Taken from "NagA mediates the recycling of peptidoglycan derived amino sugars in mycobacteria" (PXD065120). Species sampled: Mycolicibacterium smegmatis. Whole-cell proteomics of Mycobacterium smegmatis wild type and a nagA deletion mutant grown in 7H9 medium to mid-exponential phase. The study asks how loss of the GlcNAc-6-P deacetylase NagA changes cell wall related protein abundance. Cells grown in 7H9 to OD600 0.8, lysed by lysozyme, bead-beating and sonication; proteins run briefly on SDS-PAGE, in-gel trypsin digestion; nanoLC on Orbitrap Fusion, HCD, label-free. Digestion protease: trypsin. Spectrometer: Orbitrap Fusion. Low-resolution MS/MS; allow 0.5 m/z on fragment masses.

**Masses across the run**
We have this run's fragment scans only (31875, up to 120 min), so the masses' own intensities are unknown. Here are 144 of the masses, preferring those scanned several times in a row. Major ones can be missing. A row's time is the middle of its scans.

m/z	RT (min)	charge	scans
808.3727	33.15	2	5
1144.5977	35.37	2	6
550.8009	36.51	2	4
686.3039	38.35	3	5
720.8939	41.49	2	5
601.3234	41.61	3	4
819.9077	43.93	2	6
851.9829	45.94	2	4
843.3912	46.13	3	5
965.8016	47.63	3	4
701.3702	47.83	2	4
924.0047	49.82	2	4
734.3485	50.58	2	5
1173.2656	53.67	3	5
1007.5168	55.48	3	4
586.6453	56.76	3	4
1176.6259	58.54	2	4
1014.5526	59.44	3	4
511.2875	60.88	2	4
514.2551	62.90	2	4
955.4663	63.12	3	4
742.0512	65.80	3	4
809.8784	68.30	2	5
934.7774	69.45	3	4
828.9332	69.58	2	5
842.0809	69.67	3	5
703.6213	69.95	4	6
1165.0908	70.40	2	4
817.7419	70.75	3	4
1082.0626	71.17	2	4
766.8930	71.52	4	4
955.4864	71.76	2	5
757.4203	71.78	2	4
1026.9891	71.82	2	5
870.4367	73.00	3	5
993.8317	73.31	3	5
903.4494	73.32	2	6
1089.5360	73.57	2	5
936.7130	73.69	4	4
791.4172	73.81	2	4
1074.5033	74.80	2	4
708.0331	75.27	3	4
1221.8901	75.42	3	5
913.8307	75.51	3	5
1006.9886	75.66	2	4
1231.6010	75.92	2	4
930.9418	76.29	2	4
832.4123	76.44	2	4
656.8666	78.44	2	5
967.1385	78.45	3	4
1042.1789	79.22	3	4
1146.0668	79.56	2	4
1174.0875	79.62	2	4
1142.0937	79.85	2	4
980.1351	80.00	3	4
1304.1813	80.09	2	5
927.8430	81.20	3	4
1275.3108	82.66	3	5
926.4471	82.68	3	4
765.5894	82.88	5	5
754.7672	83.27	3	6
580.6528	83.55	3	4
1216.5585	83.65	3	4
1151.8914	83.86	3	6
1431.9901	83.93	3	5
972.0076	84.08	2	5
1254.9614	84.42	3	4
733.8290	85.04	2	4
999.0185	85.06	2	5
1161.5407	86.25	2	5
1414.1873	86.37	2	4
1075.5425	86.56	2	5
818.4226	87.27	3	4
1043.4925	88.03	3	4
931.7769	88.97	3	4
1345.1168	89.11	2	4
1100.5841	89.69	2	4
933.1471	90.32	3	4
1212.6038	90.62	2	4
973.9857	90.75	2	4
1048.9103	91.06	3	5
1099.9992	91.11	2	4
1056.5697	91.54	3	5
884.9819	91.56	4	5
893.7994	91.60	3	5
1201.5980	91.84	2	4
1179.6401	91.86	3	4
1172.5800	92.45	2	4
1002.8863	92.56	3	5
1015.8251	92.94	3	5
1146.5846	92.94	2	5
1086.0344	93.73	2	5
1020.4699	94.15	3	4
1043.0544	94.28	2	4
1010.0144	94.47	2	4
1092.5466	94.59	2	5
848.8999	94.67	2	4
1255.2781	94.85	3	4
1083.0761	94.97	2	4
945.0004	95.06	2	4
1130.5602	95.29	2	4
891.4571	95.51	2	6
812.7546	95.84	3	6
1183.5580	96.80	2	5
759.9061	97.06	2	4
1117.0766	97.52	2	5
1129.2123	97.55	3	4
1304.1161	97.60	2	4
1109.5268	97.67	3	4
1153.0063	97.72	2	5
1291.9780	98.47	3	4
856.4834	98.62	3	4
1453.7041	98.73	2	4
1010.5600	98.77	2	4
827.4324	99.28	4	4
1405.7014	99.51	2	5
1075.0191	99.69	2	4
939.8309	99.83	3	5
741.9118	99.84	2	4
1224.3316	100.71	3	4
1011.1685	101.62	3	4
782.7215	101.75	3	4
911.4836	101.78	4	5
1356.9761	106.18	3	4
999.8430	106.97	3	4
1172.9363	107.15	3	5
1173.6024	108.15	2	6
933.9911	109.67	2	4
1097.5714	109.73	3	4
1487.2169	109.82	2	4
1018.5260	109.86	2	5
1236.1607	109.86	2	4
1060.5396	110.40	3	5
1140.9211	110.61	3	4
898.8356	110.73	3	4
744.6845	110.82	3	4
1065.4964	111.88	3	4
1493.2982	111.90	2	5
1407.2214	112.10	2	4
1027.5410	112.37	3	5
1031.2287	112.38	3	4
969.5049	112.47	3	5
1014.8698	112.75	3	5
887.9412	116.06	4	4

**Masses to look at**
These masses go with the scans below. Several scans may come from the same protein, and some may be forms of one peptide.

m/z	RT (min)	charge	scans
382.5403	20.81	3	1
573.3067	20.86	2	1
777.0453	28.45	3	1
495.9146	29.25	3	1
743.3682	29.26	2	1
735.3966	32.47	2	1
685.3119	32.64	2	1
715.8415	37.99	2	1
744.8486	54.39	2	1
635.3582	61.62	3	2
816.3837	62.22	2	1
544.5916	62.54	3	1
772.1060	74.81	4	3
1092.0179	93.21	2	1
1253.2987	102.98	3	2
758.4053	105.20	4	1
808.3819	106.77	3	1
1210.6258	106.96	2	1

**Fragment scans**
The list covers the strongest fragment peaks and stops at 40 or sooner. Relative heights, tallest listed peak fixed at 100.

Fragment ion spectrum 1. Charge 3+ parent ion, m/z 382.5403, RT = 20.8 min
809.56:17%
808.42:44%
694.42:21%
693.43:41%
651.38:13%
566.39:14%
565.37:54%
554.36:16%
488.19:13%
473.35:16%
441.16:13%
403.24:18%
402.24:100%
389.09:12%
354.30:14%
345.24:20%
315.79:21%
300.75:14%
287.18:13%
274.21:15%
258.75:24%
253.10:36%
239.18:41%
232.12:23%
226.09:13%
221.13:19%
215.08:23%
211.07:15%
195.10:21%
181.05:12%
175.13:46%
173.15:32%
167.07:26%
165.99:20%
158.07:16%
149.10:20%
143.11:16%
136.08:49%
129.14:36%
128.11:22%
Possible peptides:
1. VTHDKYGLGR (99%)
Peak annotations:
175.13 → y1 +R
232.12 → y2 +G
345.24 → y3 +L
402.24 → y4 +G
565.37 → y5 +Y
693.43 → y6 +K
808.42 → y7 +D
473.35 → y8++ +H
158.07 → y1-NH3
215.08 → y2-NH3
173.15 → a2
136.08 → immonium Y
403.24 → y4 13C
566.39 → y5 13C
694.42 → y6 13C
809.56 → y7 13C

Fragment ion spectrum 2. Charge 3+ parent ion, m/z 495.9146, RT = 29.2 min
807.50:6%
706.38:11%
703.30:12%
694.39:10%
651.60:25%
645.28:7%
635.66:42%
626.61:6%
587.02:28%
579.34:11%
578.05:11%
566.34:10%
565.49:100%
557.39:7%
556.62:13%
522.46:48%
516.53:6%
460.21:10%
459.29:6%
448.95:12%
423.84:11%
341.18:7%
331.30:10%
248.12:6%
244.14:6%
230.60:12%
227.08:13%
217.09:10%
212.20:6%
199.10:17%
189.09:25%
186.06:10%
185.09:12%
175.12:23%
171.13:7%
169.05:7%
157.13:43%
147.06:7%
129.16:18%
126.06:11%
Possible peptides:
1. ALGDPNELSEERR (99%)
Peak annotations:
175.12 → y1 +R
331.30 → y2 +R
460.21 → y3 +E
230.60 → y3++
565.49 → y9++
651.60 → y11++ +GD
185.09 → b2 +AL
578.05 → b11++
157.13 → a2 or y1-H2O

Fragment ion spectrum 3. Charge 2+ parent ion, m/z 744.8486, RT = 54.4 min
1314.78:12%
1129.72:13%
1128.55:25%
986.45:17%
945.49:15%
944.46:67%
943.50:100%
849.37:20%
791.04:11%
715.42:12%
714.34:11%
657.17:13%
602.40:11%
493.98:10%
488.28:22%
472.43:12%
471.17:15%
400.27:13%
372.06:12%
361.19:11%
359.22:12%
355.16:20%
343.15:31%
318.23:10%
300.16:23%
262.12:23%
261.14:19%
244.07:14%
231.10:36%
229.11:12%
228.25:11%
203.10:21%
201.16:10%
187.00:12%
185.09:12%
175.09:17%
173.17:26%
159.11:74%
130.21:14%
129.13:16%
Possible peptides:
1. SSWGQPMLNPESR (99%)
Peak annotations:
262.12 → y2 +SR
488.28 → y4 +PE
602.40 → y5 +N
715.42 → y6 +L
943.50 → y8 +PM
472.43 → y8++
1128.55 → y10 +GQ
361.19 → b3 +SSW
244.07 → y2-H2O
471.17 → y4-NH3
343.15 → b3-H2O
400.27 → b4-H2O
175.09 → b2 or y1
1314.78 → y11 or b12
159.11 → immonium W
944.46 → y8 13C
1129.72 → y10 13C

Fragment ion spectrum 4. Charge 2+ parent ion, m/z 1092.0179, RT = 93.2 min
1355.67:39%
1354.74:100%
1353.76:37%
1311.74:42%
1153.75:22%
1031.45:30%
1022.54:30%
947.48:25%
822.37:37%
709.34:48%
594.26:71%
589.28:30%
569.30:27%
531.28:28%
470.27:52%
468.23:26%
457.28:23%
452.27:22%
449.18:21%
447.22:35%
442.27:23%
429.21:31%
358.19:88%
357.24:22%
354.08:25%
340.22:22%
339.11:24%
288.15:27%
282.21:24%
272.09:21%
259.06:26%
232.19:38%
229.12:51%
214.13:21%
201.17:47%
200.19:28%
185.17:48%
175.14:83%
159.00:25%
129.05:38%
Possible peptides:
1. VEEVAGTGESAMSLIDFGSAGR (99%)
Peak annotations:
175.14 → y1 +R
232.19 → y2 +G
447.22 → y5 +GSA
594.26 → y6 +F
709.34 → y7 +D
822.37 → y8 +I
1022.54 → y10 +SL
1153.75 → y11 +M
1311.74 → y13 +SA
229.12 → b2 +VE
358.19 → b3 +E
457.28 → b4 +V
214.13 → y2-H2O
201.17 → a2
429.21 → a4 or y5-H2O

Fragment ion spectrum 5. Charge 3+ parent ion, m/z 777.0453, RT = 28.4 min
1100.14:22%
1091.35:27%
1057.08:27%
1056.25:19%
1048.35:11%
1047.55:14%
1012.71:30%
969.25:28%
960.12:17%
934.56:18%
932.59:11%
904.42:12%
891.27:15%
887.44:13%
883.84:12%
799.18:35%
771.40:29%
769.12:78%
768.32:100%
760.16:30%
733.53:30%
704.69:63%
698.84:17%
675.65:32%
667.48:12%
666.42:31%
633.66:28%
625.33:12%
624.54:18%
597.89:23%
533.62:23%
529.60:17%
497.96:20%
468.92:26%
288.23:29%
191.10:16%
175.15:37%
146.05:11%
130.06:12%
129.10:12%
Possible peptides:
1. MSSSGGGGIGFGSPRPSPNRPGGGR (90%)
Peak annotations:
175.15 → y1 +R
624.54 → y12++
883.84 → y18++
969.25 → y21++ +GGG
1012.71 → y22++ +S
675.65 → y22+++
1056.25 → y23++ +S
704.69 → y23+++
733.53 → y24+++ +S
760.16 → b17++
960.12 → y21-H2O++
288.23 → b3-H2O
191.10 → a2
771.40 → parent-H2O+++

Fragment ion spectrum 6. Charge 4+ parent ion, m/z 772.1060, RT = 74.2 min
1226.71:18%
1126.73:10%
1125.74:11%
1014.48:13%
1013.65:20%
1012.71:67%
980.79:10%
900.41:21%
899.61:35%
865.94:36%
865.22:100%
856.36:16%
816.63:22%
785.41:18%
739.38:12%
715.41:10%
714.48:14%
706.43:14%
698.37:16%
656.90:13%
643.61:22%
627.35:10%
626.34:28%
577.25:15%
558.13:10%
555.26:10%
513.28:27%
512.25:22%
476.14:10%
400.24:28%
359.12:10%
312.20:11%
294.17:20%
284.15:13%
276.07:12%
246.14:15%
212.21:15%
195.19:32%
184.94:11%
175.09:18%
Possible peptides:
1. GHVFNALGDCLDDPGYGKDFEHWSIHR (99%)
Peak annotations:
175.09 → y1 +R
312.20 → y2 +H
512.25 → y4 +SI
698.37 → y5 +W
1226.71 → y9
706.43 → y11++ +GK
816.63 → y13++ +GY
865.22 → y14++ +P
577.25 → y14+++
195.19 → b2 +GH
294.17 → b3 +V
555.26 → b5 +FN
626.34 → b6 +A
739.38 → b7 +L
865.94 → b17++
276.07 → b3-H2O
627.35 → b6 13C

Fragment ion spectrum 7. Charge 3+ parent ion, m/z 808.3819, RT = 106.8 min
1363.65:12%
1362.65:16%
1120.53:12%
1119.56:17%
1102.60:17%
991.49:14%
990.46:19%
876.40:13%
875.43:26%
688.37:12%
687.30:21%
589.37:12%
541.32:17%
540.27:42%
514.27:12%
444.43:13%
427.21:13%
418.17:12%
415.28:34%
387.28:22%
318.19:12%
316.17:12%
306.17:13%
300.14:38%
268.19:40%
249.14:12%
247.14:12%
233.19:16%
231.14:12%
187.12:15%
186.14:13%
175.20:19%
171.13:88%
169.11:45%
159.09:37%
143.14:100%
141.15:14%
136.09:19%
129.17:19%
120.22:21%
Possible peptides:
1. GLEFPAVFVTGWEDGMFPHMR (99%)
Peak annotations:
175.20 → y1 +R
306.17 → y2 +M
540.27 → y4 +PH
687.30 → y5 +F
875.43 → y7 +GM
990.46 → y8 +D
1119.56 → y9 +E
1362.65 → y11 +GW
171.13 → b2 +GL
300.14 → b3 +E
143.14 → a2
120.22 → immonium F
159.09 → immonium W
541.32 → y4 13C
876.40 → y7 13C
991.49 → y8 13C
1120.53 → y9 13C
1363.65 → y11 13C

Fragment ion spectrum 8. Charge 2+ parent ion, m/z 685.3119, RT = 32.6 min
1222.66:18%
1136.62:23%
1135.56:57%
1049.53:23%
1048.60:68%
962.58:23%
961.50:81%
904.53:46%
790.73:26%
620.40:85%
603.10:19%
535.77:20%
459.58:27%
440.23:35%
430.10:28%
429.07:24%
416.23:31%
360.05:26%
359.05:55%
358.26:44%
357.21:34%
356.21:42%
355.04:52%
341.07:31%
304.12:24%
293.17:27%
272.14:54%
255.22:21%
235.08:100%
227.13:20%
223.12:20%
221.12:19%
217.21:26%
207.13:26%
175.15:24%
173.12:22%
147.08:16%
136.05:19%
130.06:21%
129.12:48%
Possible peptides:
1. M(+15.99)SSSGGGGIGFGSPR (99%)
Peak annotations:
175.15 → y1 +R
272.14 → y2 +P
359.05 → y3 +S
416.23 → y4 +G
620.40 → y6 +GF
904.53 → y10
961.50 → y11 +G
1048.60 → y12 +S
1135.56 → y13 +S
1222.66 → y14 +S
235.08 → b2 +M(+15.99)S
255.22 → y2-NH3
217.21 → b2-H2O
304.12 → b3-H2O
207.13 → a2
962.58 → y11 13C
1049.53 → y12 13C
1136.62 → y13 13C

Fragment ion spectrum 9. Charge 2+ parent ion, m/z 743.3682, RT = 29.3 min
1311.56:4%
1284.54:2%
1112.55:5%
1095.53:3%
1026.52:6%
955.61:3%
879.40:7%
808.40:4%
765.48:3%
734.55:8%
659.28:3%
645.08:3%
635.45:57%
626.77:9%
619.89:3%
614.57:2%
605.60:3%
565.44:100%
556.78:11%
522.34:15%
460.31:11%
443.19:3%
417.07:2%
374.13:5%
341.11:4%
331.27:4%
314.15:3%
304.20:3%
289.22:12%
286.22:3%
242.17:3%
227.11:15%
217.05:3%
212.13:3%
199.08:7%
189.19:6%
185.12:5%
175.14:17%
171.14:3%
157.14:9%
Same neutral mass as scan 2, at another charge and at about the same time. Shared peaks include that scan's b2, y1, y2, y3 and y9++.
Possible peptides:
1. ALGDPNELSEERR (99%)
Peak annotations:
175.14 → y1 +R
331.27 → y2 +R
460.31 → y3 +E
565.44 → y9++
185.12 → b2 +AL
242.17 → b3 +G
1026.52 → b10
1311.56 → b12 +ER
314.15 → y2-NH3
443.19 → y3-NH3
659.28 → y5-NH3
1112.55 → y9-NH3
1284.54 → y11-NH3
879.40 → b9-H2O
157.14 → a2 or y1-H2O
734.55 → parent-H2O++

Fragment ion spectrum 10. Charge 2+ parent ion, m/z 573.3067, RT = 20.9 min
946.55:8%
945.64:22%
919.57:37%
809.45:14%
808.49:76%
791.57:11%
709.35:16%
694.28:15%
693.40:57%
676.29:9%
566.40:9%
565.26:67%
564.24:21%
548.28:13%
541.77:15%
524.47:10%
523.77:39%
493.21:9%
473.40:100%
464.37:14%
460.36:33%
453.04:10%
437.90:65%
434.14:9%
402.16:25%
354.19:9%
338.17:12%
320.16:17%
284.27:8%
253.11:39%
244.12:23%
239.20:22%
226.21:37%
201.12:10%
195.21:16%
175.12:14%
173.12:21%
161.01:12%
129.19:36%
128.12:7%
Same neutral mass as scan 1, in a different charge state and at about the same time. Shared peaks include that scan's y1, y4, y5, y6, y7 and y8++.
Possible peptides:
1. VTHDKYGLGR (99%)
Peak annotations:
175.12 → y1 +R
402.16 → y4 +GLG
565.26 → y5 +Y
693.40 → y6 +K
808.49 → y7 +D
945.64 → y8 +H
473.40 → y8++
523.77 → y9++ +T
201.12 → b2 +VT
338.17 → b3 +H
453.04 → b4 +D
548.28 → y5-NH3
676.29 → y6-NH3
320.16 → b3-H2O
173.12 → a2
566.40 → y5 13C
694.28 → y6 13C
809.45 → y7 13C
946.55 → y8 13C

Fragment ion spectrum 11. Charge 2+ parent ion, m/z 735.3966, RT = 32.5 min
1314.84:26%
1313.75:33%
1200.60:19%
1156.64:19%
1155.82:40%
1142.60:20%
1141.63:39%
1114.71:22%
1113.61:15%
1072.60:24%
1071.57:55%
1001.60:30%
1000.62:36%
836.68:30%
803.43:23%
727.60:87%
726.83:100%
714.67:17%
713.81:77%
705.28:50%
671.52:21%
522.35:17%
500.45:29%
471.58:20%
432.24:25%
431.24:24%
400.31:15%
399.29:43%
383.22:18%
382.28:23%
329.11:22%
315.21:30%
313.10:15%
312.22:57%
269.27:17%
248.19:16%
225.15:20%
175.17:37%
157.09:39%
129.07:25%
Possible peptides:
1. RIEAPTPAYAAPGR (99%)
Peak annotations:
175.17 → y1 +R
329.11 → y3 +PG
400.31 → y4 +A
705.28 → y7 +AYA
1000.62 → y10 +PTP
1071.57 → y11 +A
1200.60 → y12 +E
1313.75 → y13 +I
399.29 → b3 +RIE
836.68 → b8
500.45 → b9++ +Y
1141.63 → b11 +AA
157.09 → y1-H2O
312.22 → y3-NH3
129.07 → a1
1113.61 → a11
382.28 → b3-NH3 or y4-H2O
726.83 → parent-H2O++
1072.60 → y11 13C
1142.60 → b11 13C
1314.84 → y13 13C

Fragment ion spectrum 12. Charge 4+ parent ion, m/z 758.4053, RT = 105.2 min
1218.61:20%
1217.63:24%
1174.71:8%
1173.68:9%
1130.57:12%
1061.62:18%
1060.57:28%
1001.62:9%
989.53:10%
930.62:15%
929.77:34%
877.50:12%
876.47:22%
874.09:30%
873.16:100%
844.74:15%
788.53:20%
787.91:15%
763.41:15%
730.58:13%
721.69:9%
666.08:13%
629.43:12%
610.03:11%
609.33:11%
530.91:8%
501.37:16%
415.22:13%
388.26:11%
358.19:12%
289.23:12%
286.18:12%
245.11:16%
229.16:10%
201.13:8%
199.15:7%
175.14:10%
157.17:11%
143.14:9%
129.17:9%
Possible peptides:
1. YKDLQDIIAILGIDELSEEDKQLVNR (99%)
Peak annotations:
175.14 → y1 +R
289.23 → y2 +N
388.26 → y3 +V
501.37 → y4 +L
629.43 → y5 +Q
1001.62 → y8 +EDK
1130.57 → y9 +E
1217.63 → y10 +S
609.33 → y10++
666.08 → y11++ +L
730.58 → y12++ +E
787.91 → y13++ +D
844.74 → y14++ +I
873.16 → y15++ +G
929.77 → y16++ +L
763.41 → b6
876.47 → b7 +I
989.53 → b8 +I
1060.57 → b9 +A
530.91 → b9++
1173.68 → b10 +I
157.17 → y1-H2O
877.50 → b7 13C
1061.62 → b9 13C
1174.71 → b10 13C
1218.61 → y10 13C

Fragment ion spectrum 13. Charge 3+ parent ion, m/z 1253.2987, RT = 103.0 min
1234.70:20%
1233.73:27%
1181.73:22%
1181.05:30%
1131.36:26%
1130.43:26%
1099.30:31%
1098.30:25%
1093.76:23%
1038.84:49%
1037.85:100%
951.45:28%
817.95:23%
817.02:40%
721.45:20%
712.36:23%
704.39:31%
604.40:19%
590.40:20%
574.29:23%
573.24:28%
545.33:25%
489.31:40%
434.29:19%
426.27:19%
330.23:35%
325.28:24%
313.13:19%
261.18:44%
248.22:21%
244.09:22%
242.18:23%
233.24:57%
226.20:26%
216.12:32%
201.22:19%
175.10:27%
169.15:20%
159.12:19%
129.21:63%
Possible peptides:
1. FLSQNMMAAEQFTGQPGSTVPLKETIEAFDKLTK (90%)
Peak annotations:
248.22 → y2 +TK
489.31 → y4 +KL
604.40 → y5 +D
951.45 → y8 +EAF
817.02 → y14++
1037.85 → y19++
1130.43 → y21++ +GQ
1181.05 → y22++ +T
261.18 → b2 +FL
590.40 → b5 +SQN
721.45 → b6 +M
129.21 → y1-H2O
330.23 → b3-H2O
573.24 → b5-NH3
704.39 → b6-NH3
233.24 → a2

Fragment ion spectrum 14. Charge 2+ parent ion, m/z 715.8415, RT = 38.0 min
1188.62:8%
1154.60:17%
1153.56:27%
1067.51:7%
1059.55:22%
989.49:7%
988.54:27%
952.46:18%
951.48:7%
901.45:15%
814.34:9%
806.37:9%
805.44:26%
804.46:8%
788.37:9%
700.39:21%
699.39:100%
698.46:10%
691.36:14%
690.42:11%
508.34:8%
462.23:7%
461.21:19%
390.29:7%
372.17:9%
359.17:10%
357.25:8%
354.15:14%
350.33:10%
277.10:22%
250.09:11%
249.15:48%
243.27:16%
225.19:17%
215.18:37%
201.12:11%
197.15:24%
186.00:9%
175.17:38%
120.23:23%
Possible peptides:
1. ELEASSDPQDLAR (99%)
Peak annotations:
175.17 → y1 +R
359.17 → y3 +LA
699.39 → y6 +PQD
350.33 → y6++
814.34 → y7 +D
901.45 → y8 +S
988.54 → y9 +S
1059.55 → y10 +A
1188.62 → y11 +E
243.27 → b2 +EL
372.17 → b3 +E
225.19 → b2-H2O
354.15 → b3-H2O
215.18 → a2
700.39 → y6 13C
989.49 → y9 13C

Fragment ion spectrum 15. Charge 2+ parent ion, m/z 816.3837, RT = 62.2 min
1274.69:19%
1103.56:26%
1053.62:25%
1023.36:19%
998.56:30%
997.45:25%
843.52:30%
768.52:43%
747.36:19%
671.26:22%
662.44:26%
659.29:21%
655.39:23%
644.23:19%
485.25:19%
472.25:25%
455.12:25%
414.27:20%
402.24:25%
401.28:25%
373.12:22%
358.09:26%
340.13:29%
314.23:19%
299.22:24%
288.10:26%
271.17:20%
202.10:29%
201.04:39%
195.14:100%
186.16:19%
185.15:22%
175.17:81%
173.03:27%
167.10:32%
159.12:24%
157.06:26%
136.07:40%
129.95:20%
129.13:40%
Possible peptides:
1. HGYNYNDIAVFYR (99%)
Peak annotations:
175.17 → y1 +R
485.25 → y3 +FY
655.39 → y5 +AV
768.52 → y6 +I
997.45 → y8 +ND
1274.69 → y10 +NY
195.14 → b2 +HG
358.09 → b3 +Y
472.25 → b4 +N
157.06 → y1-H2O
340.13 → b3-H2O
455.12 → b4-NH3
167.10 → a2
136.07 → immonium Y

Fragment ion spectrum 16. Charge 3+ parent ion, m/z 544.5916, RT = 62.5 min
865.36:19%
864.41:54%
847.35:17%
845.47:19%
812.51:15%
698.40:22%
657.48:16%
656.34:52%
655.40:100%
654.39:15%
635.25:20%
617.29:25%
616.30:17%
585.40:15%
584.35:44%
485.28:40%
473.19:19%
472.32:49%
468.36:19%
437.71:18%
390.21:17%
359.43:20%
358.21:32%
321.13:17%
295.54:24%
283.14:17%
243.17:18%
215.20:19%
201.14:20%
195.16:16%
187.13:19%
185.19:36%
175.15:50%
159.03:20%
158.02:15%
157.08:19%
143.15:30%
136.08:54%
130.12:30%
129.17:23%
Same neutral mass as scan 15, in a different charge state and at about the same time. Recurring here: that scan's b2, b3, b4, y1, y3 and y5.
Possible peptides:
1. HGYNYNDIAVFYR (99%)
Peak annotations:
175.15 → y1 +R
485.28 → y3 +FY
243.17 → y3++
584.35 → y4 +V
655.40 → y5 +A
195.16 → b2 +HG
358.21 → b3 +Y
472.32 → b4 +N
635.25 → b5 +Y
864.41 → b7 +ND
617.29 → b5-H2O
847.35 → b7-NH3
136.08 → immonium Y
473.19 → b4 13C
585.40 → y4 13C
656.34 → y5 13C
865.36 → b7 13C

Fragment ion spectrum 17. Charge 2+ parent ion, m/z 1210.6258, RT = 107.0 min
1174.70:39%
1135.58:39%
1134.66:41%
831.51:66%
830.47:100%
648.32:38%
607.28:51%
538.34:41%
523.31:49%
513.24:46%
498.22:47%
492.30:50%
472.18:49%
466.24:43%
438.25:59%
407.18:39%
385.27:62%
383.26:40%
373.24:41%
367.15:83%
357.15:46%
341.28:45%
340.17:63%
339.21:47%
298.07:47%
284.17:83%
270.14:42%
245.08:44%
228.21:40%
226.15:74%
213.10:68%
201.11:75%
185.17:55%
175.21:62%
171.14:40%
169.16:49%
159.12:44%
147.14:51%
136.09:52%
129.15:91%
Possible peptides:
1. YKDLQDIIAILGIDELSEEDK (90%)
Peak annotations:
147.14 → y1 +K
607.28 → y5
1134.66 → y10
407.18 → b3 +YKD
648.32 → b5 +LQ
129.15 → y1-H2O

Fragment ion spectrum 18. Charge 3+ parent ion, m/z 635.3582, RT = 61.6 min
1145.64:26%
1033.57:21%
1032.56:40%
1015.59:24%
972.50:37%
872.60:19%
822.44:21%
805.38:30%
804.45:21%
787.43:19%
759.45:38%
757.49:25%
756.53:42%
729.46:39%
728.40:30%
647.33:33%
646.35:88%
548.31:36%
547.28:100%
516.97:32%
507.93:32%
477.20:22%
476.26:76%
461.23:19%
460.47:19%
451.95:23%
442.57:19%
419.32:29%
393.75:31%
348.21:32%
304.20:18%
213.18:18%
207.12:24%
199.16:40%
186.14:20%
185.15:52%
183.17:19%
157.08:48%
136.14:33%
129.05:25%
Possible peptides:
1. QAVLHEGSPLLIVAGAGSGK (90%)
Peak annotations:
348.21 → y4
419.32 → y5 +A
476.26 → y6 +G
547.28 → y7 +A
646.35 → y8 +V
759.45 → y9 +I
872.60 → y10 +L
822.44 → b8
460.47 → b9++ +P
1032.56 → b10 +L
516.97 → b10++
1145.64 → b11 +L
129.05 → y1-H2O
183.17 → b2-NH3
804.45 → b8-H2O
805.38 → b8-NH3
507.93 → b10-H2O++
477.20 → y6 13C
548.31 → y7 13C
647.33 → y8 13C
1033.57 → b10 13C

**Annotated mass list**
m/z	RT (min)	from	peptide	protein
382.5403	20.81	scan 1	VTHDKYGLGR	pcrA
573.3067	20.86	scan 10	VTHDKYGLGR	pcrA
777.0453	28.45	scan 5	MSSSGGGGIGFGSPRPSPNRPGGGR	pcrA
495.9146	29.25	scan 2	ALGDPNELSEERR	pcrA
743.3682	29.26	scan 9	ALGDPNELSEERR	pcrA
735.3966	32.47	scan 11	RIEAPTPAYAAPGR	pcrA
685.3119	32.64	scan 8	M(+15.99)SSSGGGGIGFGSPR	pcrA
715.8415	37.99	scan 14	ELEASSDPQDLAR	pcrA
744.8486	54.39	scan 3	SSWGQPMLNPESR	pcrA
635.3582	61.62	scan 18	QAVLHEGSPLLIVAGAGSGK	pcrA
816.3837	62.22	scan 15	HGYNYNDIAVFYR	pcrA
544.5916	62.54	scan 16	HGYNYNDIAVFYR	pcrA
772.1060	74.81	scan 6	GHVFNALGDCLDDPGYGKDFEHWSIHR	atpD
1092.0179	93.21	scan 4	VEEVAGTGESAMSLIDFGSAGR	pcrA
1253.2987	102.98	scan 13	FLSQNMMAAEQFTGQPGSTVPLKETIEAFDKLTK	atpD
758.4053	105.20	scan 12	YKDLQDIIAILGIDELSEEDKQLVNR	atpD
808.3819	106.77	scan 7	GLEFPAVFVTGWEDGMFPHMR	pcrA
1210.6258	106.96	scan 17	YKDLQDIIAILGIDELSEEDK	atpD

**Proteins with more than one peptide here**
- Scans 1, 2, 3, 4, 5, 7, 8, 9, 10, 11, 14, 15, 16 and 18: 11 peptides of ATP-dependent DNA helicase (pcrA, A0R3N3). These scans cover residues 26-45, 368-380, 519-531, 607-640, 662-674, 688-726 and 739-770 of its 783 residues.
- Scans 6, 12, 13 and 17: 4 peptides of ATP synthase subunit beta (atpD, A0R200). These scans cover residues 96-122, 379-404 and 411-444 of its 475 residues.